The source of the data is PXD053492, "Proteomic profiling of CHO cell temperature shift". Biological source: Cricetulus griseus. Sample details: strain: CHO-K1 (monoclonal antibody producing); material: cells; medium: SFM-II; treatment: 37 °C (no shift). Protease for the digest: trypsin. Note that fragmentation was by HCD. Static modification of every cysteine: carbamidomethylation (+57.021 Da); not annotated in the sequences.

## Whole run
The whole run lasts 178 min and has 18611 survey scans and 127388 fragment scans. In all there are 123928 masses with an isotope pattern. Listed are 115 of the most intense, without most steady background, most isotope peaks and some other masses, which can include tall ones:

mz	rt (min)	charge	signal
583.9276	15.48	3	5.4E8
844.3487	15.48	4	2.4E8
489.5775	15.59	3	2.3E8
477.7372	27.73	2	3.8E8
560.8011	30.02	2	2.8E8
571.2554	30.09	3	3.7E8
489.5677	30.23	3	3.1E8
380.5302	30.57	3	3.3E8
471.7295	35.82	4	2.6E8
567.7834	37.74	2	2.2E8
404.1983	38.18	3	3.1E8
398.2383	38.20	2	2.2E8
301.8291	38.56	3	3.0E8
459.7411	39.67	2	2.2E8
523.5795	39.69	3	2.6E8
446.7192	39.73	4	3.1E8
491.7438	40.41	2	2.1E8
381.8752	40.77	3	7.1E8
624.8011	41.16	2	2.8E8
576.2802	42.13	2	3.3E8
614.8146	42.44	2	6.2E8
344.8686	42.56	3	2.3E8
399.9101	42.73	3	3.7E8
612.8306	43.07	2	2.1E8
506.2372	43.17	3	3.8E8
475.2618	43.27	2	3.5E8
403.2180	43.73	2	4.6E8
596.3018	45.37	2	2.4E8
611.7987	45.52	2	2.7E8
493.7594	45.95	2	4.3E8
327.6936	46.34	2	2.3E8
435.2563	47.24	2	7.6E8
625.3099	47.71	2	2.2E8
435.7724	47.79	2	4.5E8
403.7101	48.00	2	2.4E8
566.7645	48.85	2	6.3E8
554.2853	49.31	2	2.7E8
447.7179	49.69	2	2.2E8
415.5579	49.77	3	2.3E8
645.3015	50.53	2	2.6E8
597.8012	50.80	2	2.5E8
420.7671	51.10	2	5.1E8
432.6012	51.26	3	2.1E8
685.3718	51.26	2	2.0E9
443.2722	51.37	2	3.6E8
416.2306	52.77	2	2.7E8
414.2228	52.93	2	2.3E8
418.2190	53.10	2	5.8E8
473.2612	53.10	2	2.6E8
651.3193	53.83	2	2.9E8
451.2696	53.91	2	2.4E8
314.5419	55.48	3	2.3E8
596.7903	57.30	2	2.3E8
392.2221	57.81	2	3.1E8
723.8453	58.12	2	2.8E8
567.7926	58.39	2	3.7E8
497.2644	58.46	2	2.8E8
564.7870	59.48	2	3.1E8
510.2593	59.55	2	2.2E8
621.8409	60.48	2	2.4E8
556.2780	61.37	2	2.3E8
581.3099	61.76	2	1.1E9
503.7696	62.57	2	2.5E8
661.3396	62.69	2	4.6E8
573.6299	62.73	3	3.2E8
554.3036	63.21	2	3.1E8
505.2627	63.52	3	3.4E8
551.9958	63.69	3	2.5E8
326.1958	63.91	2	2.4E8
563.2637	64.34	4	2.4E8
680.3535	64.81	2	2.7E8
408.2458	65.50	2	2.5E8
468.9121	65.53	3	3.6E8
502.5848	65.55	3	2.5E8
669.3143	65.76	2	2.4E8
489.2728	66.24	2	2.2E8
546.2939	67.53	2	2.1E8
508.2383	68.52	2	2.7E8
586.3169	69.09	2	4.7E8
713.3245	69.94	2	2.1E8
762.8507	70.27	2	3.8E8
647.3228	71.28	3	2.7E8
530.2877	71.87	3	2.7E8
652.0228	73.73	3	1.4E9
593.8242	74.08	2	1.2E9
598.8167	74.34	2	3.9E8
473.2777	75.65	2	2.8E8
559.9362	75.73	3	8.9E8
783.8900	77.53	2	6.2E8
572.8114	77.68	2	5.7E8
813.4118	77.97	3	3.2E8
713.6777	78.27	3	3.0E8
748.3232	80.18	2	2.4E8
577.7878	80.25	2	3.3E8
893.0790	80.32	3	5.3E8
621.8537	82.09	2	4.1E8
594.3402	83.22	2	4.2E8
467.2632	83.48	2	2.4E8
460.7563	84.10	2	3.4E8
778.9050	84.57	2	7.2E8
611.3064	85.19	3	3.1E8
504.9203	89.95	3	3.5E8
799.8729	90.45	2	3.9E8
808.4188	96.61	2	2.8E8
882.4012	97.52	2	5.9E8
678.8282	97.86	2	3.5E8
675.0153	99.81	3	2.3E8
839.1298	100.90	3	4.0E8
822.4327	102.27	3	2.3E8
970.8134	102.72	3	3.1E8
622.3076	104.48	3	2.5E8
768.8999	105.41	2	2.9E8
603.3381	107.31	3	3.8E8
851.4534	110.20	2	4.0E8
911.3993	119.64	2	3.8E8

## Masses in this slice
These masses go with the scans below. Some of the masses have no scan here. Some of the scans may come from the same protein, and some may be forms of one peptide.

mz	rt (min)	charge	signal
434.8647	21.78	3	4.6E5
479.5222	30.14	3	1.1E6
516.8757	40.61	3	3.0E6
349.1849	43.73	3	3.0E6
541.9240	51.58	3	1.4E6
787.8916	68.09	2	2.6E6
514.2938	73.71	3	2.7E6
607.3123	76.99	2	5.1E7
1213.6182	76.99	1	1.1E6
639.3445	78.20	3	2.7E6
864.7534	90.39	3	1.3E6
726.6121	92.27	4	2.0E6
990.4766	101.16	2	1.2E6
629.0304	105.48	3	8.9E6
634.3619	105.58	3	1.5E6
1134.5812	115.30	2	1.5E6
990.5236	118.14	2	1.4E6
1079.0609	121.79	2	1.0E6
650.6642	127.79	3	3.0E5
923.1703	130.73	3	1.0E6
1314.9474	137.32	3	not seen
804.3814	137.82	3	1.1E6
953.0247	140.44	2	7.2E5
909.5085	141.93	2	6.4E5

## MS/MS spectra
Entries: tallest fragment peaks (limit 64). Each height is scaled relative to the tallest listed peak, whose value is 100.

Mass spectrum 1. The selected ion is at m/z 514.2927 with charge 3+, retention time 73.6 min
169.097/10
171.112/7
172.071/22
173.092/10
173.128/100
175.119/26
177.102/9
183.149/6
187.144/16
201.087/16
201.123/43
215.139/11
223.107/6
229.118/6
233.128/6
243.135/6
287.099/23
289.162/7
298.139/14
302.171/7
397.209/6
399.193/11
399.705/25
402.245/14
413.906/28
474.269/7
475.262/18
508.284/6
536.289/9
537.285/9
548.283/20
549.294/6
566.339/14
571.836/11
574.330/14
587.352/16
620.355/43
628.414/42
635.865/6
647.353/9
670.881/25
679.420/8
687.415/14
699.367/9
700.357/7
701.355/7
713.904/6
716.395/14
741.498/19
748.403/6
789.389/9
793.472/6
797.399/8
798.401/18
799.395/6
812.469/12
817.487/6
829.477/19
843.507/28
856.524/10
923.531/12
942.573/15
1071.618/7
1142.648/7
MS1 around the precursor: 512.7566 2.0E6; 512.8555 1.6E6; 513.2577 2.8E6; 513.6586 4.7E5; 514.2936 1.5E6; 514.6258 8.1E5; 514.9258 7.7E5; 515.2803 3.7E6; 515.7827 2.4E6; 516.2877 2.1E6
Match: SITPAEVGVLVGKDR
Confidence in the match: confident
Source protein: Profilin (Pfn1, A0A3L7GNI5)
Assigned peaks: {"173.128": "a2", "175.119": "y1", "201.123": "b2", "298.139": "internal-PAE", "302.171": "b3", "397.209": "internal-PAEV", "413.906": "y12³⁺", "475.262": "y4", "574.330": "y5", "620.355": "y12²⁺", "670.881": "y13²⁺", "687.415": "y6", "843.507": "y8", "942.573": "y9", "1071.618": "y10", "1142.648": "y11"}

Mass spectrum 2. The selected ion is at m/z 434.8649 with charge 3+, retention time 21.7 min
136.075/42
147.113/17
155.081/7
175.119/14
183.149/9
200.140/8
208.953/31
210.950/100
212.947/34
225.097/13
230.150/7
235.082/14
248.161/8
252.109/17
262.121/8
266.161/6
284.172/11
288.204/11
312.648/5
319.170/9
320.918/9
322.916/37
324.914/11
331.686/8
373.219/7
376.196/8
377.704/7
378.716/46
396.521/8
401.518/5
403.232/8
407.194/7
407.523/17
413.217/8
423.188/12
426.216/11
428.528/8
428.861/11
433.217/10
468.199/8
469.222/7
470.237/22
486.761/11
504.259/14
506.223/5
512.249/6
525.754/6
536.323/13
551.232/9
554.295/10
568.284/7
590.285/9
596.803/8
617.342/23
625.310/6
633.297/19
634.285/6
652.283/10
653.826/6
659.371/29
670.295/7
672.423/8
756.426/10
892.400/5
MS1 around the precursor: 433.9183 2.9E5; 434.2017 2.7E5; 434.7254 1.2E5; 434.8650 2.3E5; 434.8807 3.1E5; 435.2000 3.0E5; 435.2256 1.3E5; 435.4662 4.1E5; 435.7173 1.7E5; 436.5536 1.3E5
Match: HSWGTTYGEHK
Confidence in the match: confident
Source protein: N-acetylneuraminate-9-phosphate synthase (Nans, A0A8C2N8U5)
Assigned peaks: {"136.075": "Y immonium", "147.113": "y1", "225.097": "b2", "266.161": "y2-H2O", "284.172": "y2", "413.217": "y3", "423.188": "internal-GTTY", "428.861": "prec-H2O³⁺", "468.199": "b4", "470.237": "y4", "551.232": "b5-H2O", "633.297": "y5", "652.283": "b6-H2O", "670.295": "b6"}

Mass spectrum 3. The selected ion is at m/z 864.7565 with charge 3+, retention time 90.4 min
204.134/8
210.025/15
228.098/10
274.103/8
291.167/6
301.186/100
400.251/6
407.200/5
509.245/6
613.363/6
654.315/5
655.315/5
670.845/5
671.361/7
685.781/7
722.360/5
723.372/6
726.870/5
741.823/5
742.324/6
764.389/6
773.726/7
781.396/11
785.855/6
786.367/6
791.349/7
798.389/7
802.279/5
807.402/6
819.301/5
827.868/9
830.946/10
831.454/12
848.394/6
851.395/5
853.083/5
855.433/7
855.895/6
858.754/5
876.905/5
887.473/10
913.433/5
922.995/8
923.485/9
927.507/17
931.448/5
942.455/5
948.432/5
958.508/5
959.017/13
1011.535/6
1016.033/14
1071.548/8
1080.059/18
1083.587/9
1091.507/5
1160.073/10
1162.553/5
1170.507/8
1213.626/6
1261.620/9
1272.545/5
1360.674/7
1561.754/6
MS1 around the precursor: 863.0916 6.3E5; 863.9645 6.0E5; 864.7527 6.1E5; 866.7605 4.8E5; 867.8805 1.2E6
Match: DGTCQDAAIVGYKDSPSVWAAVPGK
Confidence in the match: fairly confident
Source protein: Profilin (Pfn1, A0A3L7GNI5)
Assigned peaks: {"204.134": "y2", "274.103": "b3", "301.186": "y3", "400.251": "y4", "671.361": "y13²⁺", "781.396": "y15²⁺", "791.349": "b15²⁺", "802.279": "b8-NH3", "807.402": "y23³⁺", "819.301": "b8", "830.946": "y16²⁺", "831.454": "y16²⁺ 13C", "858.754": "prec-H2O³⁺", "887.473": "y17²⁺", "922.995": "y18²⁺", "958.508": "y19²⁺", "1016.033": "y20²⁺", "1071.548": "y21-NH3²⁺", "1080.059": "y21²⁺", "1160.073": "y22²⁺", "1213.626": "y12"}

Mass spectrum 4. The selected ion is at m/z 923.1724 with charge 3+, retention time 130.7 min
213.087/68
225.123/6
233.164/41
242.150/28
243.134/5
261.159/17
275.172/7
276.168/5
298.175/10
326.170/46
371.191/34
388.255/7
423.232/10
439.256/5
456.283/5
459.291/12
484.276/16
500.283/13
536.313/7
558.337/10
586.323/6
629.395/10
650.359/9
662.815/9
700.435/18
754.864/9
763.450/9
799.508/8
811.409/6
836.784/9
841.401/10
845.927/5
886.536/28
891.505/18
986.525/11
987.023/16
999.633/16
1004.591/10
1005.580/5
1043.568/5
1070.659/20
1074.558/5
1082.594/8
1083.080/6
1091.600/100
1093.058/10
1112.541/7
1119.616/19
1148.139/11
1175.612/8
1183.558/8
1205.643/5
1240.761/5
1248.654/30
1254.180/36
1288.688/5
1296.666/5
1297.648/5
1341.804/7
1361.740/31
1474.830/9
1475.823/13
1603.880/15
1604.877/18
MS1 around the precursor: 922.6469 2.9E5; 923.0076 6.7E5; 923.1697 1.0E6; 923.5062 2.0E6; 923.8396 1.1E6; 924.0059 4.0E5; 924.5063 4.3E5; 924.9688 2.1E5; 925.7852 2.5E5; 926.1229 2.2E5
Match: LFPDIPIGYSGHETGIAISVAAVALGAK
Confidence in the match: confident
Source protein: N-acetylneuraminate-9-phosphate synthase (Nans, A0A8C2N8U5)
Assigned peaks: {"213.087": "internal-PD", "233.164": "a2", "261.159": "b2", "275.172": "y3", "326.170": "internal-PDI", "388.255": "y4", "439.256": "internal-DIPI", "459.291": "y5", "586.323": "b5", "629.395": "y7", "700.435": "y8", "799.508": "y9", "886.536": "y10", "986.525": "y21²⁺", "987.023": "y21²⁺ 13C", "1070.659": "y12", "1082.594": "y23-H2O²⁺", "1083.080": "y23-NH3²⁺", "1091.600": "y23²⁺", "1148.139": "y24²⁺", "1205.643": "y25²⁺", "1240.761": "y14", "1254.180": "y26²⁺", "1297.648": "b12", "1341.804": "y15"}
Probably co-isolated: LQEILEDIQLNLFTR (2+, m/z 923.01): b2 242.150, y2 276.168, b3 371.191, y3 423.232, b4 484.276, y5 650.359, y6 763.450, y7 891.505, y8 1004.591, y9 1119.616, y10 1248.654, y11 1361.740, y12 1474.830

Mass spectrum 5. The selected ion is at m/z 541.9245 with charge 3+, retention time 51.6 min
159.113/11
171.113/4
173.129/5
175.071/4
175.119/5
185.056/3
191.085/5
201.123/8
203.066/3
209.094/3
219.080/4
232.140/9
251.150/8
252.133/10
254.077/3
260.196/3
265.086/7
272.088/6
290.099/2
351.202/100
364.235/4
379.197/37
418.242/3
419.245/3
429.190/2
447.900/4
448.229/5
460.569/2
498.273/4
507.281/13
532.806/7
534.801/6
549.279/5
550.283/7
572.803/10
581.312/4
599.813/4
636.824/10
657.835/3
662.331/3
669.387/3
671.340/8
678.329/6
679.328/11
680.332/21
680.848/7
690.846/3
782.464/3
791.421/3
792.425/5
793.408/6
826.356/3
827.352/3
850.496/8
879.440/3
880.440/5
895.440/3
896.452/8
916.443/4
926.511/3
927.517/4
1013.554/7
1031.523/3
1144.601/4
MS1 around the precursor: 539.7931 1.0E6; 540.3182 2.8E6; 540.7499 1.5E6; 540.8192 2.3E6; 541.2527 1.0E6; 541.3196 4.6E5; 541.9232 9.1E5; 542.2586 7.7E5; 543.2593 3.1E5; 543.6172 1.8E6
Match: KGRPMVISSGMQSMD
Confidence in the match: leaning
Source protein: N-acetylneuraminate-9-phosphate synthase (Nans, A0A8C2N8U5), if the peptide is right
Assigned peaks: {"265.086": "y2", "498.273": "b10-H2O²⁺", "507.281": "b10²⁺", "572.803": "b11²⁺", "636.824": "b12²⁺", "669.387": "b6", "671.340": "b13-H2O²⁺", "782.464": "b7", "1013.554": "b10", "1144.601": "b11"}

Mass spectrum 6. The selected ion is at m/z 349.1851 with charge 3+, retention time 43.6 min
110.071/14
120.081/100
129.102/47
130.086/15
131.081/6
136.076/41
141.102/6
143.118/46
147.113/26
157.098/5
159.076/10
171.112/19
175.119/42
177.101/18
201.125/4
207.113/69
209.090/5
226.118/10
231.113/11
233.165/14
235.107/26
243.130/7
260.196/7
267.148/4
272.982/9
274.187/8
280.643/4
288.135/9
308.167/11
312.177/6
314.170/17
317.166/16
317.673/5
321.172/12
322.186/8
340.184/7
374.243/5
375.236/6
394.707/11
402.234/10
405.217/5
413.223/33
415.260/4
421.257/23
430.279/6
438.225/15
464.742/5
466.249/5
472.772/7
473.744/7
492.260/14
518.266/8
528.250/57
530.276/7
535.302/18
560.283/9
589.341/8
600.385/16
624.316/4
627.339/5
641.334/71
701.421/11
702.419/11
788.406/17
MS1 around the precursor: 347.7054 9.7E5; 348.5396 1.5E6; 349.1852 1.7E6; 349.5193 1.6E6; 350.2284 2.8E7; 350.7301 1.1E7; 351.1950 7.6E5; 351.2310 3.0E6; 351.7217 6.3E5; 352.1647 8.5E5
Match: VASFLDTHR
Confidence in the match: confident
Source protein: single-stranded DNA cytosine deaminase (Apobec3b, G3I2J2)
Assigned peaks: {"110.071": "H immonium", "120.081": "F immonium", "131.081": "internal-AS-CO", "143.118": "a2", "159.076": "internal-AS", "171.112": "b2", "175.119": "y1", "207.113": "y3²⁺", "235.107": "internal-SF", "312.177": "y2", "321.172": "y5²⁺", "394.707": "y6²⁺", "405.217": "b4", "413.223": "y3", "438.225": "y7²⁺", "464.742": "y8-H2O²⁺", "473.744": "y8²⁺", "528.250": "y4", "624.316": "y5-NH3", "641.334": "y5", "788.406": "y6"}

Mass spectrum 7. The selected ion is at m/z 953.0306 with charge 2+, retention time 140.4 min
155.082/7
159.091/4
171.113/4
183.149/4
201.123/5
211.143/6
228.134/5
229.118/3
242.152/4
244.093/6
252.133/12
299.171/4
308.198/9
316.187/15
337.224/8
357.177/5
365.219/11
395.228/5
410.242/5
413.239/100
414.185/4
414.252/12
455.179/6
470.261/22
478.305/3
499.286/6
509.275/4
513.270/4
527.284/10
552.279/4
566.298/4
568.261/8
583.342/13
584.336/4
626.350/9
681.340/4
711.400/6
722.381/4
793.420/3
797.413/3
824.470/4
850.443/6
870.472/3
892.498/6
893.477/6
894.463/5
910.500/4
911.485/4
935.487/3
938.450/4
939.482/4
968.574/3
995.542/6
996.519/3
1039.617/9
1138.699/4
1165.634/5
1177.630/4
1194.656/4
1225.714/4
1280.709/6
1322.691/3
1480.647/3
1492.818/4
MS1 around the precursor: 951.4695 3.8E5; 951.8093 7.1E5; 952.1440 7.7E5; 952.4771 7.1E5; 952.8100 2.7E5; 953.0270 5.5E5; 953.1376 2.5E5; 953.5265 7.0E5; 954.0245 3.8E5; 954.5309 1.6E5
Match: GLQDLVNGLGNLQLGPPLS
Confidence in the match: fairly confident
Source protein: single-stranded DNA cytosine deaminase (Apobec3b, G3I2J2)
Assigned peaks: {"155.082": "internal-GP", "171.113": "b2", "183.149": "internal-PL-CO", "201.123": "y2-H2O", "211.143": "internal-PL", "228.134": "internal-NL", "229.118": "internal-DL", "244.093": "internal-QD", "252.133": "internal-GPP", "299.171": "b3", "308.198": "internal-PPL", "316.187": "y3", "357.177": "internal-LQD", "365.219": "internal-LGPP", "395.228": "y4-H2O", "413.239": "y4", "470.261": "y5", "499.286": "a5", "509.275": "b5-H2O", "527.284": "b5", "583.342": "y6", "626.350": "b6", "711.400": "y7", "722.381": "b7-H2O", "797.413": "b8", "892.498": "b9-H2O", "893.477": "b9-NH3", "910.500": "b9", "995.542": "y10", "1177.630": "b12-NH3", "1194.656": "b12", "1322.691": "b13", "1492.818": "b15"}

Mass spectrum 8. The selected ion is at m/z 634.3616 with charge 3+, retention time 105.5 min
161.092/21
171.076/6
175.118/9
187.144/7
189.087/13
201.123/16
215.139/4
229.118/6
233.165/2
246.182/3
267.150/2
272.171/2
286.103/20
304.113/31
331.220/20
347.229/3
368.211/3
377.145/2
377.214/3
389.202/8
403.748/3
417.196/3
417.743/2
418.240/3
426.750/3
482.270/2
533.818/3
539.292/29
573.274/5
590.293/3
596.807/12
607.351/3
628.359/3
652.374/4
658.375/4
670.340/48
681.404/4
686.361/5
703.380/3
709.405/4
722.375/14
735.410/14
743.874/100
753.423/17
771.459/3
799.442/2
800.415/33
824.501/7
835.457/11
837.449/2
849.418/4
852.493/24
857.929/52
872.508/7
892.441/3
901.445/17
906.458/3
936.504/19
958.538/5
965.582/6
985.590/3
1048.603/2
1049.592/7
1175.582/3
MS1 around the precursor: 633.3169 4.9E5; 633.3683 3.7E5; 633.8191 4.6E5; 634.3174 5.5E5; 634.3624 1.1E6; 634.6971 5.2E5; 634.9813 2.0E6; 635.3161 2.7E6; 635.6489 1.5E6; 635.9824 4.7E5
Match: VRIPEGTVLTLDM[Oxidation]LTVK
Confidence in the match: confident
Source protein: N-acetylneuraminate-9-phosphate synthase (Nans, A0A8C2N8U5)
Assigned peaks: {"246.182": "y2", "347.229": "y3", "368.211": "b7-H2O²⁺", "377.214": "b7²⁺", "417.743": "b8-H2O²⁺", "418.240": "y7²⁺", "426.750": "b8²⁺", "533.818": "b10²⁺", "607.351": "y5", "628.359": "prec-H2O³⁺", "652.374": "b6", "658.375": "y6-CH4SO", "722.375": "y6", "735.410": "b7-H2O", "753.423": "b7", "771.459": "y7-CH4SO", "824.501": "a8", "835.457": "y7", "852.493": "b8", "872.508": "y8-CH4SO", "936.504": "y8", "965.582": "b9", "985.590": "y9-CH4SO", "1048.603": "b10-H2O", "1049.592": "y9"}

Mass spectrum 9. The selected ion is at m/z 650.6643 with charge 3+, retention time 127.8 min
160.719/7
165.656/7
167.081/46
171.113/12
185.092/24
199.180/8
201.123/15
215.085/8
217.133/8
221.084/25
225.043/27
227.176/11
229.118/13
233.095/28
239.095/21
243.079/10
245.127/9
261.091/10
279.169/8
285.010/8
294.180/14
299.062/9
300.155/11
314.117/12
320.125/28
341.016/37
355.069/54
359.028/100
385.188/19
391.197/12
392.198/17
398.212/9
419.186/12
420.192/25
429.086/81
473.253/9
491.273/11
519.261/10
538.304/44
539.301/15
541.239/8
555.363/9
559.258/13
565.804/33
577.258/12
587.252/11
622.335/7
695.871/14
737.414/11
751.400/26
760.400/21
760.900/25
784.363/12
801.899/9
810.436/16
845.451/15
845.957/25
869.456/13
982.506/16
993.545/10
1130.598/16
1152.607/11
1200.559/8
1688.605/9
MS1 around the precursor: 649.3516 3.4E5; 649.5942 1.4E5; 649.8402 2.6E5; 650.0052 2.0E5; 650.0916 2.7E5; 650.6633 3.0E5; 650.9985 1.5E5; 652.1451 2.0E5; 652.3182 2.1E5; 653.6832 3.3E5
Match: EMAVEFLHELNVPFFK
Confidence in the match: confident
Source protein: N-acetylneuraminate-9-phosphate synthase (Nans, A0A8C2N8U5)
Assigned peaks: {"233.095": "a2", "243.079": "b2-H2O", "261.091": "b2", "294.180": "y2", "300.155": "internal-AVE", "314.117": "b3-H2O", "392.198": "internal-PFF", "538.304": "y4", "565.804": "y9²⁺", "622.335": "y10²⁺", "695.871": "y11²⁺", "751.400": "y6", "760.400": "y12²⁺", "760.900": "y12²⁺ 13C", "845.451": "y14²⁺", "845.957": "y14²⁺ 13C", "993.545": "y8", "1130.598": "y9"}

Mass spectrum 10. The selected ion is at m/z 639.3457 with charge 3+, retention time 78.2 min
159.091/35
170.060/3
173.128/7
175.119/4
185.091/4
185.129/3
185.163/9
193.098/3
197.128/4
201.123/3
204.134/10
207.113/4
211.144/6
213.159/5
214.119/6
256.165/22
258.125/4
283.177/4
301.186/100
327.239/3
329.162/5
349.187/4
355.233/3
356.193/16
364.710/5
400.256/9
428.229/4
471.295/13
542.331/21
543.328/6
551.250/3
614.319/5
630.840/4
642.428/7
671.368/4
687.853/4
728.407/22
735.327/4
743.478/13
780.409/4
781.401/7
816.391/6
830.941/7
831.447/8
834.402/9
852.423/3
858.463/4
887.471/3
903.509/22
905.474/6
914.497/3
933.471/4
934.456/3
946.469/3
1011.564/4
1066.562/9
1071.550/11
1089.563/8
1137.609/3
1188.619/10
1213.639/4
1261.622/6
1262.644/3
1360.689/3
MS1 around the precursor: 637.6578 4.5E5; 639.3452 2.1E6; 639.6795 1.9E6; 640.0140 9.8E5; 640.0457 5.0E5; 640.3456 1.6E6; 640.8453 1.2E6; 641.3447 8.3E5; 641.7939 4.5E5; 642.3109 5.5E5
Relative to scan 3, this peptide measures about 676.23 Da lighter. Recurring here: that scan's y2, y3, y4, y12, y13²⁺, y15²⁺, y16²⁺ and y17²⁺.
Match: AAIVGYKDSPSVWAAVPGK
Confidence in the match: confident
Source protein: Profilin (Pfn1, A0A3L7GNI5)
Assigned peaks: {"159.091": "W immonium", "185.091": "internal-SP", "185.129": "internal-AI", "185.163": "internal-IV-CO", "197.128": "internal-VP", "204.134": "y2", "213.159": "internal-IV", "256.165": "b3", "258.125": "internal-WA", "283.177": "y3-H2O", "301.186": "y3", "327.239": "a4", "329.162": "internal-WAA", "349.187": "internal-GYK", "355.233": "b4", "356.193": "y7-NH3²⁺", "364.710": "y7²⁺", "400.256": "y4", "428.229": "internal-VWAA", "471.295": "y5", "542.331": "y6", "671.368": "y13²⁺", "687.853": "b13²⁺", "728.407": "y7", "781.401": "y15²⁺", "830.941": "y16²⁺", "831.447": "y16²⁺ 13C", "887.471": "y17²⁺", "905.474": "b9", "914.497": "y9", "1011.564": "y10", "1071.550": "b11-H2O", "1089.563": "b11", "1188.619": "b12", "1213.639": "y12"}

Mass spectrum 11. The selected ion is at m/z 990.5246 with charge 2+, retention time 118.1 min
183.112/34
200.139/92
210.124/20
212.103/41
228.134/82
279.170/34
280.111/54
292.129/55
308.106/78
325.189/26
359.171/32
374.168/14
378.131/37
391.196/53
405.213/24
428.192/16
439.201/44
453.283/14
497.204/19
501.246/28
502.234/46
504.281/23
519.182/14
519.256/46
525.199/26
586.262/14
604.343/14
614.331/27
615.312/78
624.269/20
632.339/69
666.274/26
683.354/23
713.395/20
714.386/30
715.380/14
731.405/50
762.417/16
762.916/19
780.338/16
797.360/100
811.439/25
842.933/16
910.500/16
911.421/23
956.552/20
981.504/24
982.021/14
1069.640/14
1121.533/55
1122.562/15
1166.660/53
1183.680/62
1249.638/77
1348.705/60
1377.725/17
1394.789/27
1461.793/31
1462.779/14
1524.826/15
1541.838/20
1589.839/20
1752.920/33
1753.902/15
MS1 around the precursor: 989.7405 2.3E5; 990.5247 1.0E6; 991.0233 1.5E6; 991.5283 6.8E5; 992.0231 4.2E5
Match: QVYQIVKPLNPNFCFL
Confidence in the match: confident
Source protein: N-acetylneuraminate-9-phosphate synthase (Nans, A0A8C2N8U5)
Assigned peaks: {"200.139": "a2", "210.124": "b2-H2O", "212.103": "internal-NP", "228.134": "b2", "279.170": "y2", "280.111": "internal-FC-CO", "292.129": "internal-YQ", "308.106": "internal-FC", "325.189": "internal-PLN", "359.171": "internal-PNF", "374.168": "b3-NH3", "391.196": "b3", "405.213": "internal-YQI", "439.201": "y3", "453.283": "internal-KPLN", "501.246": "b4-H2O", "502.234": "b4-NH3", "504.281": "internal-VYQI", "519.256": "b4", "586.262": "y4", "604.343": "a5", "614.331": "b5-H2O", "615.312": "b5-NH3", "632.339": "b5", "683.354": "internal-PLNPNF", "713.395": "b6-H2O", "714.386": "b6-NH3", "731.405": "b6", "762.417": "b13-H2O²⁺", "762.916": "b13-NH3²⁺", "780.338": "y6-NH3", "797.360": "y6", "842.933": "b14-NH3²⁺", "956.552": "b8", "981.504": "prec-H2O²⁺", "982.021": "prec-NH3²⁺", "1069.640": "b9", "1121.533": "y9", "1166.660": "b10-NH3", "1183.680": "b10", "1249.638": "y10", "1348.705": "y11", "1394.789": "b12", "1461.793": "y12", "1524.826": "b13-NH3", "1541.838": "b13", "1589.839": "y13", "1752.920": "y14"}

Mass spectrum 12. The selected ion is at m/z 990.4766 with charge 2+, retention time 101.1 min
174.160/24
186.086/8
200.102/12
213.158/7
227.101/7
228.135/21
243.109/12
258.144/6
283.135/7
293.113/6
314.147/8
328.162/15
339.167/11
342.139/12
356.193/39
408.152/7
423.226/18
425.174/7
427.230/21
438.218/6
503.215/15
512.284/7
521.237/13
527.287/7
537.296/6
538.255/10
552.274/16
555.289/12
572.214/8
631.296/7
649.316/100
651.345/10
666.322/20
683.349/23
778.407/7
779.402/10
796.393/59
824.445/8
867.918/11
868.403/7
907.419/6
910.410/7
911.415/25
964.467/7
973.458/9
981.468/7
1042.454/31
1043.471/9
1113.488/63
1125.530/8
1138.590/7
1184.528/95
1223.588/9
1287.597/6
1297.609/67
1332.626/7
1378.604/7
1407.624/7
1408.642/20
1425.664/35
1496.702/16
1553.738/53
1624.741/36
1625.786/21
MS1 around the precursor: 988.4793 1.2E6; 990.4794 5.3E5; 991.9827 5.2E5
Match: LNQAGAQIAAMDFPEFEK
Confidence in the match: confident
Source protein: single-stranded DNA cytosine deaminase (Apobec3b, G3I2J2)
Assigned peaks: {"200.102": "internal-QA", "227.101": "internal-PE", "228.135": "b2", "243.109": "internal-NQ", "258.144": "y2-H2O", "314.147": "internal-NQA", "328.162": "internal-QAGA", "339.167": "b3-NH3", "356.193": "b3", "423.226": "y3", "427.230": "b4", "503.215": "internal-PEFE", "521.237": "internal-FPEF", "538.255": "b6-NH3", "552.274": "y4", "555.289": "b6", "649.316": "y5", "666.322": "b7-NH3", "683.349": "b7", "778.407": "b8-H2O", "779.402": "b8-NH3", "796.393": "y6", "867.918": "y16-H2O²⁺", "868.403": "y16-NH3²⁺", "911.415": "y7", "981.468": "prec-H2O²⁺", "1042.454": "y8", "1113.488": "y9", "1184.528": "y10", "1297.609": "y11", "1408.642": "y12-NH3", "1425.664": "y12", "1496.702": "y13", "1553.738": "y14", "1624.741": "y15"}

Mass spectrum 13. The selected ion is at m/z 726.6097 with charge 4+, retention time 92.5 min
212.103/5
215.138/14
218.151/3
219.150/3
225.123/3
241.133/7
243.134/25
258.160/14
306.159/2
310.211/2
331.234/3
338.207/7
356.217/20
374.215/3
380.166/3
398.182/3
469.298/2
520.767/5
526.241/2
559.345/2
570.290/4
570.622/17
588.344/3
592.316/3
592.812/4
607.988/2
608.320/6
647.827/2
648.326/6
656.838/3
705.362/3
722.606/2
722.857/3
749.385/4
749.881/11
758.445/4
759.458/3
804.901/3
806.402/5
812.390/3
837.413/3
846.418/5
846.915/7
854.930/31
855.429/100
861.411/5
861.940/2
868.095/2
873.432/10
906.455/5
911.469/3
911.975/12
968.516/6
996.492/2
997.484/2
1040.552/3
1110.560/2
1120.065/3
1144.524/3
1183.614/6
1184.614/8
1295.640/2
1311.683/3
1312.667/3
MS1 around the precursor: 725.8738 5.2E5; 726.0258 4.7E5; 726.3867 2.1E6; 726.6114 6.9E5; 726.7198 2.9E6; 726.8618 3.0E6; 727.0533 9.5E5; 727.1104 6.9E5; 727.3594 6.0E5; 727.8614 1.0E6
Match: WVGGQHPCFIIAEIGQNHQGDLDIAK
Confidence in the match: fairly confident
Source protein: N-acetylneuraminate-9-phosphate synthase (Nans, A0A8C2N8U5)
Assigned peaks: {"218.151": "y2", "258.160": "a2", "331.234": "y3", "559.345": "y5", "648.326": "b11²⁺", "804.901": "b14²⁺", "873.432": "y24³⁺", "906.455": "y25³⁺", "1110.560": "y10", "1120.065": "y20²⁺", "1295.640": "b11"}

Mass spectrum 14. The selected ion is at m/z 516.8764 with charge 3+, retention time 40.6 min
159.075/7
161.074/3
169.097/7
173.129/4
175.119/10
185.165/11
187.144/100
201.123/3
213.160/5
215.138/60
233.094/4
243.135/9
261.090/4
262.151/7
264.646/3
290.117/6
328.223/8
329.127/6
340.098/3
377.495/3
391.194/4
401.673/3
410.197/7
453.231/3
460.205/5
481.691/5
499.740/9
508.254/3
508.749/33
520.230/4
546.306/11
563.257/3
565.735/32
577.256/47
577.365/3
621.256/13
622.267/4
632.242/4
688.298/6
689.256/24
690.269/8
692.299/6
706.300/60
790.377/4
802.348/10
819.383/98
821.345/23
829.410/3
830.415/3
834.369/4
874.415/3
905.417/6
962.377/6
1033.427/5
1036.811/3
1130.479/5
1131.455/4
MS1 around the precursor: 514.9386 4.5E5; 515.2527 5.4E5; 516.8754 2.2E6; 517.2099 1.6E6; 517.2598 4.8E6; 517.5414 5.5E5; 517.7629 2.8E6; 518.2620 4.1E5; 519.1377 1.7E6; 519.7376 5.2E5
Match: TGMEPACLGCCHR
Confidence in the match: confident
Source protein: single-stranded DNA cytosine deaminase (Apobec3b, G3I2J2)
Assigned peaks: {"159.075": "b2", "175.119": "y1", "290.117": "b3", "401.673": "y6²⁺", "481.691": "y7²⁺", "565.735": "y9²⁺", "621.256": "y10-H2O²⁺", "632.242": "y4", "689.256": "y5", "802.348": "y6", "962.377": "y7", "1033.427": "y8", "1130.479": "y9"}
Probably co-isolated: TLLEGEESR (2+, m/z 517.26): b2 215.138, y2 262.151, b3 328.223, y3 391.194, y5 577.256, y6 706.300, y7 819.383

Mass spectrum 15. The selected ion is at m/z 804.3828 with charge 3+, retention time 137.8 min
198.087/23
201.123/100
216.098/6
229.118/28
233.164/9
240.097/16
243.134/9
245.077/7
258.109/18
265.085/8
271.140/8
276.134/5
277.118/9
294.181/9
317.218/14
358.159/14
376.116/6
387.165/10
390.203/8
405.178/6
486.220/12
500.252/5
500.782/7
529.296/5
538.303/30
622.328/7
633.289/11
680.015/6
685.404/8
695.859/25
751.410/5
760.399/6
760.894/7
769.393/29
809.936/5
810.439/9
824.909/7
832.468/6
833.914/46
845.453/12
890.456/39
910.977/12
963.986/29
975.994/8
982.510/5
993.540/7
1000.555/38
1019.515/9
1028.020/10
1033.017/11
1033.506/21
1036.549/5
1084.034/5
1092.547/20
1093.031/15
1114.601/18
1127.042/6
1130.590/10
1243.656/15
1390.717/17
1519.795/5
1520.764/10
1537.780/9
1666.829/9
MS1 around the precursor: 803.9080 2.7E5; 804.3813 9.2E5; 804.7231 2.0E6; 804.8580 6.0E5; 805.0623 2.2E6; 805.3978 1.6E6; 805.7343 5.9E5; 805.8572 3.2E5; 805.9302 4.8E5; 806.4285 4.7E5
Relative to scan 9, this peptide measures about 461.16 Da heavier. Recurring here: scan 9's y2, y4, y6, y8, y9, y12²⁺ and y14²⁺.
Match: ASGMDEMAVEFLHELNVPFFK
Confidence in the match: confident
Source protein: N-acetylneuraminate-9-phosphate synthase (Nans, A0A8C2N8U5)
Assigned peaks: {"198.087": "b3-H2O", "216.098": "b3", "294.181": "y2", "538.303": "y4", "751.410": "y6", "760.399": "y12²⁺", "760.894": "y12²⁺ 13C", "809.936": "y13²⁺", "810.439": "y13²⁺ 13C", "845.453": "y14²⁺", "910.977": "y15²⁺", "993.540": "y8", "1033.017": "y17²⁺", "1127.042": "y19²⁺", "1130.590": "y9", "1519.795": "y12"}

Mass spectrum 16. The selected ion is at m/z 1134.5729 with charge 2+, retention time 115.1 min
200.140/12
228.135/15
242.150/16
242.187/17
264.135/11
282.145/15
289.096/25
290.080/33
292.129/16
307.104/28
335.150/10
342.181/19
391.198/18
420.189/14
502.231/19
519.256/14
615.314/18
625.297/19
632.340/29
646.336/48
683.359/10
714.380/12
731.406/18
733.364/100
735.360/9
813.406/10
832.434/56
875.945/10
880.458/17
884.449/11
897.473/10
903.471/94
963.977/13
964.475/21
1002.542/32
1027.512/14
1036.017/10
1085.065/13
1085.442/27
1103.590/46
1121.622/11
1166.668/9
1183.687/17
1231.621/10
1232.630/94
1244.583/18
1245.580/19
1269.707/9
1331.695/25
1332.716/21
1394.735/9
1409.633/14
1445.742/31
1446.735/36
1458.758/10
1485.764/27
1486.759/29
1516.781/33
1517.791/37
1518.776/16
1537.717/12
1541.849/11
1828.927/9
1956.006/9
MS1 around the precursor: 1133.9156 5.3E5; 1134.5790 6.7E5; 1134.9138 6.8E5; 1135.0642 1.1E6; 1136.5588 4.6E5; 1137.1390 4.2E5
Compared with scan 11, the neutral mass is about 288.10 Da heavier. Shared peaks include scan 11's b2, b3, b4, b5, b6, b10 and b13. Moved by the same mass: scan 11's y6 to 1085.442 (y8 here), y9 to 1409.633 (y11 here), y10 to 1537.717 (y12 here).
Match: QVYQIVKPLNPNFCFLQC
Confidence in the match: confident
Source protein: N-acetylneuraminate-9-phosphate synthase (Nans, A0A8C2N8U5)
Assigned peaks: {"200.140": "a2", "228.135": "b2", "289.096": "y2-H2O", "290.080": "y2-NH3", "307.104": "y2", "391.198": "b3", "420.189": "y3", "502.231": "b4-NH3", "519.256": "b4", "615.314": "b5-NH3", "632.340": "b5", "714.380": "b6-NH3", "731.406": "b6", "1085.442": "y8", "1166.668": "b10-NH3", "1183.687": "b10", "1409.633": "y11", "1537.717": "y12", "1541.849": "b13"}

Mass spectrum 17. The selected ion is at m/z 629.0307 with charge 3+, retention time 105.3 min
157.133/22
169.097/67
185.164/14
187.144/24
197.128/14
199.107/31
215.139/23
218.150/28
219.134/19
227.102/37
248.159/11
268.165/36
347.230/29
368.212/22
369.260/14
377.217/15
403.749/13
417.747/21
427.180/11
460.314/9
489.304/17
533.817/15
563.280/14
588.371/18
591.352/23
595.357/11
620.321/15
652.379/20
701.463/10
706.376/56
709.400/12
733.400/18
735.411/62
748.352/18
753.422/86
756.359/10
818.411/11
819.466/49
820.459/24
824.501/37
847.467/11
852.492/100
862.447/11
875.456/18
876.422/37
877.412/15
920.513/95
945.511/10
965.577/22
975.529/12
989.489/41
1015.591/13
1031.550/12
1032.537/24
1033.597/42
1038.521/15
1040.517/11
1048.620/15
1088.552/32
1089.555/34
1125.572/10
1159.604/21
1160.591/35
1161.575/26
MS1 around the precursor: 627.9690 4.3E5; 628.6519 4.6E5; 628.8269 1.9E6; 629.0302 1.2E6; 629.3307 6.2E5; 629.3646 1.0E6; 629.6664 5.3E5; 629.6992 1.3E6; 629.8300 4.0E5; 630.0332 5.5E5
Relative to scan 8, this peptide measures about 15.99 Da lighter. Recurring here: scan 8's b6, b7, b7²⁺, b8, b9, b10²⁺ and y3. Shifted by that mass: scan 8's y5 to 591.352, y6 to 706.376, y7 to 819.466, y8 to 920.513, y9 to 1033.597.
Match: VRIPEGTVLTLDMLTVK
Confidence in the match: confident
Source protein: N-acetylneuraminate-9-phosphate synthase (Nans, A0A8C2N8U5)
Assigned peaks: {"187.144": "internal-LT-CO", "197.128": "internal-LT-H2O", "199.107": "internal-PE-CO", "215.139": "internal-LT", "227.102": "internal-PE", "347.230": "y3", "368.212": "b7-H2O²⁺", "369.260": "b3", "377.217": "b7²⁺", "417.747": "b8-H2O²⁺", "460.314": "y4", "533.817": "b10²⁺", "591.352": "y5", "595.357": "b5", "652.379": "b6", "706.376": "y6", "735.411": "b7-H2O", "753.422": "b7", "819.466": "y7", "820.459": "b15²⁺", "824.501": "a8", "852.492": "b8", "920.513": "y8", "965.577": "b9", "1015.591": "y9-H2O", "1033.597": "y9", "1048.620": "b10-H2O"}

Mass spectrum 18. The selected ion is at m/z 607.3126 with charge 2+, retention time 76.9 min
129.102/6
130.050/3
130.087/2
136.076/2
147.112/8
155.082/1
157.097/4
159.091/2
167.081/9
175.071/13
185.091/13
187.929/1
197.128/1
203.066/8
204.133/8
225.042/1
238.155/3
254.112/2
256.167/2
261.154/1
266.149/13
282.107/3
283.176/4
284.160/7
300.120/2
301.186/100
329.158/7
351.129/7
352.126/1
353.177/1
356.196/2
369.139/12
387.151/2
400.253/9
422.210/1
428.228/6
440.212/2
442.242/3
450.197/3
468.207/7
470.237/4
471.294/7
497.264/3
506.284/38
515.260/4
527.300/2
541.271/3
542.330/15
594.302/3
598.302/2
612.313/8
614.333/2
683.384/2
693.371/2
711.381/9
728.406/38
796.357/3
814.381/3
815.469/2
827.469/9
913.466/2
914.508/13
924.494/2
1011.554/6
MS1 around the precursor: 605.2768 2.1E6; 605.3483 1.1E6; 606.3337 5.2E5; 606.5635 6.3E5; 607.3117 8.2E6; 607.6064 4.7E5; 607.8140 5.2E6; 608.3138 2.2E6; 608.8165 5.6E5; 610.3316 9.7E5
Relative to scan 10, this peptide measures about 702.40 Da lighter. Recurring here: that scan's y2, y3, y4, y5, y6, y7, y9 and y10. Shifted by that mass: scan 10's b9 to 203.066 (b2 here), b11 to 387.151 (b4 here).
Match: DSPSVWAAVPGK
Confidence in the match: confident
Source protein: Profilin (Pfn1, A0A3L7GNI5)
Assigned peaks: {"129.102": "y1-H2O", "130.087": "y1-NH3", "147.112": "y1", "155.082": "internal-PG", "157.097": "internal-SP-CO", "159.091": "W immonium", "167.081": "internal-SP-H2O", "175.071": "a2", "185.091": "internal-SP", "197.128": "internal-VP", "203.066": "b2", "204.133": "y2", "282.107": "b3-H2O", "283.176": "y3-H2O", "284.160": "y3-NH3", "300.120": "b3", "301.186": "y3", "329.158": "internal-WAA", "356.196": "y7-NH3²⁺", "369.139": "b4-H2O", "387.151": "b4", "400.253": "y4", "428.228": "internal-VWAA", "468.207": "b5-H2O", "470.237": "internal-PSVW", "471.294": "y5", "506.284": "y10²⁺", "542.330": "y6", "598.302": "prec-H2O²⁺", "612.313": "internal-PSVWAA", "711.381": "y7-NH3", "728.406": "y7", "796.357": "b8-H2O", "814.381": "b8", "827.469": "y8", "914.508": "y9", "1011.554": "y10"}

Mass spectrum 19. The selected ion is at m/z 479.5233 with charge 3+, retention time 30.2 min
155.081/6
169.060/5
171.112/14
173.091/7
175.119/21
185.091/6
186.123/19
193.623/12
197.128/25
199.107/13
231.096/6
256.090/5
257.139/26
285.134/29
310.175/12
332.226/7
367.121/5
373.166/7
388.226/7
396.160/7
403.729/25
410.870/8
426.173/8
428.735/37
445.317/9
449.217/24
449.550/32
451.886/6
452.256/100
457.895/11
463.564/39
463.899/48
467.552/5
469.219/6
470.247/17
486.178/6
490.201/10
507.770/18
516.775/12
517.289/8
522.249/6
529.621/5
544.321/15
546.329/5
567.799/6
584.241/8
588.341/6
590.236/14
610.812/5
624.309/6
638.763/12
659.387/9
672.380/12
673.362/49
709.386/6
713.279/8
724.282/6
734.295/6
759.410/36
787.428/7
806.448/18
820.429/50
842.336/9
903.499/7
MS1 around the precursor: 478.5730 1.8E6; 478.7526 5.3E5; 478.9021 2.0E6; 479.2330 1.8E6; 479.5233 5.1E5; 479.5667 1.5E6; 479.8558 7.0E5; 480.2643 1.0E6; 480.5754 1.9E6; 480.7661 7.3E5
Match: CPAEHEEDMYR
Confidence in the match: fairly confident
Source protein: OTU deubiquitinase with linear linkage specificity (Otulin, A0A8C2QEZ1)
Assigned peaks: {"175.119": "y1", "469.219": "y3", "490.201": "y7²⁺", "584.241": "y4", "590.236": "y9²⁺", "638.763": "y10²⁺", "713.279": "y5", "724.282": "b6", "842.336": "y6"}

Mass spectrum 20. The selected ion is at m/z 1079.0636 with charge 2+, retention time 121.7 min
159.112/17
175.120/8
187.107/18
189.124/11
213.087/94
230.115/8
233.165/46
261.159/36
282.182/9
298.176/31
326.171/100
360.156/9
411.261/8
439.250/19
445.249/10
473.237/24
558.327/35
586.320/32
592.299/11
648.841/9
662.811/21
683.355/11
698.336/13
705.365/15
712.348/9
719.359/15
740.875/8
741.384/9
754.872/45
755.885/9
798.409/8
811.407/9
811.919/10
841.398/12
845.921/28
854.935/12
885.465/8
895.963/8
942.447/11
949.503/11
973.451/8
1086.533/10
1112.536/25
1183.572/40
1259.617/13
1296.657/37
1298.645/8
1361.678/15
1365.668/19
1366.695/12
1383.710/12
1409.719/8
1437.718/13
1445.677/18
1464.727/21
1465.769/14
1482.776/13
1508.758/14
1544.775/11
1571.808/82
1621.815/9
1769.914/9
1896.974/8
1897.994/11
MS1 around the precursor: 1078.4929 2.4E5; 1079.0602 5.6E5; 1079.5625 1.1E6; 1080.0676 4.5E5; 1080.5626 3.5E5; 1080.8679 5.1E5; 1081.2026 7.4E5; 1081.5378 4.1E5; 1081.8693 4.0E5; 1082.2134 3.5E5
Compared with scan 4, this peptide measures about 610.38 Da lighter. Shared peaks include that scan's b2 and b5. Shifted by that mass: scan 4's y9 to 189.124 (y2 here).
Match: LFPDIPIGYSGHETGIAISVA
Confidence in the match: tentative
Source protein: N-acetylneuraminate-9-phosphate synthase (Nans, A0A8C2N8U5), if the peptide is right
Assigned peaks: {"189.124": "y2", "233.165": "a2", "261.159": "b2", "326.171": "internal-PDI", "360.156": "internal-FPD", "473.237": "b4", "558.327": "a5", "586.320": "b5", "1361.678": "y14", "1571.808": "y16", "1896.974": "y19"}

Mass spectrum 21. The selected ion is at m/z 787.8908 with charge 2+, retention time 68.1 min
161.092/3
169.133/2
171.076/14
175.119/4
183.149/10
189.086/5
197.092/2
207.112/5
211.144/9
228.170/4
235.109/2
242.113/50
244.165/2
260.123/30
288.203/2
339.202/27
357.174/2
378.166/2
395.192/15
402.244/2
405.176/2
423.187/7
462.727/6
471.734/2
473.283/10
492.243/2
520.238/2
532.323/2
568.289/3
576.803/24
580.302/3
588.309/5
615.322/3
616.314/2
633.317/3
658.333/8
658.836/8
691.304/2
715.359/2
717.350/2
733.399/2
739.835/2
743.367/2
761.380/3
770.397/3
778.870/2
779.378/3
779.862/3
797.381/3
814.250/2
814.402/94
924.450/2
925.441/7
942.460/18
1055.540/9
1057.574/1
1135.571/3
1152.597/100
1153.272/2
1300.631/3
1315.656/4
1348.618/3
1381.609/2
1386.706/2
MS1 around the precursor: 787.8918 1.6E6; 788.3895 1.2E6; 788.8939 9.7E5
Match: TSAYPLQPEDANLR
Confidence in the match: confident
Source protein: N-acetylneuraminate-9-phosphate synthase (Nans, A0A8C2N8U5)
Assigned peaks: {"161.092": "a2", "171.076": "b2-H2O", "175.119": "y1", "183.149": "internal-PL-CO", "189.086": "b2", "207.112": "internal-AY-CO", "211.144": "internal-PL", "235.109": "internal-AY", "242.113": "b3-H2O", "260.123": "b3", "288.203": "y2", "339.202": "internal-PLQ", "395.192": "a4", "402.244": "y3", "405.176": "b4-H2O", "423.187": "b4", "462.727": "y8-H2O²⁺", "471.734": "y8²⁺", "473.283": "y4", "492.243": "a5", "520.238": "b5", "568.289": "y10-NH3²⁺", "576.803": "y10²⁺", "588.309": "y5", "633.317": "b6", "658.333": "y11²⁺", "658.836": "y11²⁺ 13C", "717.350": "y6", "743.367": "b7-H2O", "761.380": "b7", "779.378": "prec-NH3²⁺", "797.381": "y7-NH3", "814.402": "y7", "924.450": "y8-H2O", "925.441": "y8-NH3", "942.460": "y8", "1055.540": "y9", "1135.571": "y10-NH3", "1152.597": "y10", "1315.656": "y11", "1386.706": "y12"}

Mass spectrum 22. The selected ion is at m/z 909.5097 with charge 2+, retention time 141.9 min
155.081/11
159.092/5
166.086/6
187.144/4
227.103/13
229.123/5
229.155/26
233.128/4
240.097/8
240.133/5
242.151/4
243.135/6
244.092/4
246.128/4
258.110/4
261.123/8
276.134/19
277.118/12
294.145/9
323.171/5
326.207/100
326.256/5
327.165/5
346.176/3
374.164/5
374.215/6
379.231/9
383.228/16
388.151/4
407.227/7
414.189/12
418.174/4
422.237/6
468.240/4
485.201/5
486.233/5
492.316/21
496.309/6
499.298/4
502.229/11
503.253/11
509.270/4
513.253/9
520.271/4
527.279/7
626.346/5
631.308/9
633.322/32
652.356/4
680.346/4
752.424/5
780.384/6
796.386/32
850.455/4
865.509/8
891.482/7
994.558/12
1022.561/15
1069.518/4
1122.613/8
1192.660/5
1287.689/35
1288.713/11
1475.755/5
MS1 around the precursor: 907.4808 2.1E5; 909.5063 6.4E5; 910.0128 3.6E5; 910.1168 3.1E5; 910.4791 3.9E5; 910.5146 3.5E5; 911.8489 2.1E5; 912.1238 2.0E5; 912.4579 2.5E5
Compared with scan 7, this peptide measures about 87.04 Da lighter. The peaks in common include scan 7's b5 and b6. Moved by the same mass: that scan's y5 to 383.228 (y4 here), y6 to 496.309 (y5 here).
Match: GLQDLVNGLGNLQLGPPL
Confidence in the match: fairly confident
Source protein: single-stranded DNA cytosine deaminase (Apobec3b, G3I2J2)
Assigned peaks: {"229.155": "y2", "326.207": "y3", "383.228": "y4", "496.309": "y5", "509.270": "b5-H2O", "527.279": "b5", "626.346": "b6", "780.384": "b8-NH3", "891.482": "y9-NH3", "1192.660": "y12"}

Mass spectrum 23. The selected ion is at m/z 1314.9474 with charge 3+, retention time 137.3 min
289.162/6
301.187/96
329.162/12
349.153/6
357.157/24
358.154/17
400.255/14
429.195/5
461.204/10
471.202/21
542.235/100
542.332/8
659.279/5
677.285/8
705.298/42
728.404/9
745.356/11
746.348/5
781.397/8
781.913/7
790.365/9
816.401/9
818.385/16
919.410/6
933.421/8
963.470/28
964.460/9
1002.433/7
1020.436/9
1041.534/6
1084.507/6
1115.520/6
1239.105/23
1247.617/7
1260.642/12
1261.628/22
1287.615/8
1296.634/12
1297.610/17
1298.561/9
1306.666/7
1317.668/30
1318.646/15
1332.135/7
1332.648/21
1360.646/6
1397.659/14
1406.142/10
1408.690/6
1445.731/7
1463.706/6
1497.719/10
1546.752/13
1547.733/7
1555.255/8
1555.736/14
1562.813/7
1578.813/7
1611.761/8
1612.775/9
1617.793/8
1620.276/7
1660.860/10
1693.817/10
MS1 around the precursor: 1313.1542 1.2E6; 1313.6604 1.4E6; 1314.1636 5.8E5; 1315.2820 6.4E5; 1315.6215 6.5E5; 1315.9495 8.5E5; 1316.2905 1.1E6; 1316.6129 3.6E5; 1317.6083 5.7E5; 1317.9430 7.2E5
Relative to scan 3, this peptide measures about 1350.57 Da heavier. Shared peaks include that scan's y3, y4 and y15²⁺.
Match: [Acetyl]-AGWNAYIDSLM[Oxidation]ADGTCQDAAIVGYKDSPSVWAAVPGK
Confidence in the match: fairly confident
Source protein: Profilin (Pfn1, A0A3L7GNI5)
Assigned peaks: {"301.187": "y3", "329.162": "a3", "349.153": "internal-NAY", "357.157": "b3", "400.255": "y4", "471.202": "b4", "542.235": "b5", "542.332": "y6", "705.298": "b6", "728.404": "y7", "781.397": "y15²⁺", "818.385": "b7", "933.421": "b8", "1002.433": "b9-H2O", "1020.436": "b9", "1115.520": "b10-H2O", "1239.105": "y24²⁺", "1287.615": "y25-H2O²⁺", "1296.634": "y25²⁺", "1332.135": "y26²⁺", "1332.648": "y26²⁺ 13C", "1660.860": "y16"}

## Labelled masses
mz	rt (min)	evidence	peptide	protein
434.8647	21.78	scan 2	HSWGTTYGEHK	Nans
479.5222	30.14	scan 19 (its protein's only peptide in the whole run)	CPAEHEEDMYR	Otulin (rests on one peptide)
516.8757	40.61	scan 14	TGMEPACLGCCHR	Apobec3b
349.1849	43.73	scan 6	VASFLDTHR	Apobec3b
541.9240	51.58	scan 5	KGRPMVISSGMQSMD (uncertain)	Nans, if the peptide is right
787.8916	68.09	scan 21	TSAYPLQPEDANLR	Nans
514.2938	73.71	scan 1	SITPAEVGVLVGKDR	Pfn1
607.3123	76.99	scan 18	DSPSVWAAVPGK	Pfn1
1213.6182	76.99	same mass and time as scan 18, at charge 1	DSPSVWAAVPGK	Pfn1
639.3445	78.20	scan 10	AAIVGYKDSPSVWAAVPGK	Pfn1
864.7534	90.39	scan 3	DGTCQDAAIVGYKDSPSVWAAVPGK	Pfn1
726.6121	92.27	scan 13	WVGGQHPCFIIAEIGQNHQGDLDIAK	Nans
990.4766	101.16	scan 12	LNQAGAQIAAMDFPEFEK	Apobec3b
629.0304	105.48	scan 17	VRIPEGTVLTLDMLTVK	Nans
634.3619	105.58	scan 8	VRIPEGTVLTLDM[Oxidation]LTVK	Nans
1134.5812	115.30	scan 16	QVYQIVKPLNPNFCFLQC	Nans
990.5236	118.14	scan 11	QVYQIVKPLNPNFCFL	Nans
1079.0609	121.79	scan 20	LFPDIPIGYSGHETGIAISVA (uncertain)	Nans, if the peptide is right
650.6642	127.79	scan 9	EMAVEFLHELNVPFFK	Nans
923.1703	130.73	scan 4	LFPDIPIGYSGHETGIAISVAAVALGAK	Nans
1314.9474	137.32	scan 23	[Acetyl]-AGWNAYIDSLM[Oxidation]ADGTCQDAAIVGYKDSPSVWAAVPGK	Pfn1
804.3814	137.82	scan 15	ASGMDEMAVEFLHELNVPFFK	Nans
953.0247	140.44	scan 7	GLQDLVNGLGNLQLGPPLS	Apobec3b
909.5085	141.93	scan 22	GLQDLVNGLGNLQLGPPL	Apobec3b

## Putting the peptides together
- Scans 1, 3, 10, 18 and 23: 5 peptides of Profilin (Pfn1, A0A3L7GNI5). These scans cover residues 2-38 and 42-56 of its 140 residues.
- Scans 2, 4, 8, 9, 11, 13, 15, 16, 17 and 21: 9 peptides of N-acetylneuraminate-9-phosphate synthase (Nans, A0A8C2N8U5). These scans cover residues 12-37, 75-85, 111-131, 167-198, 206-233 and 299-315 of its 359 residues. Scans 5 and 20 may belong here too.
- Scans 6, 7, 12, 14 and 22: 5 peptides of single-stranded DNA cytosine deaminase (Apobec3b, G3I2J2). These scans cover residues 10-22, 127-135, 161-178 and 395-413 of its 413 residues.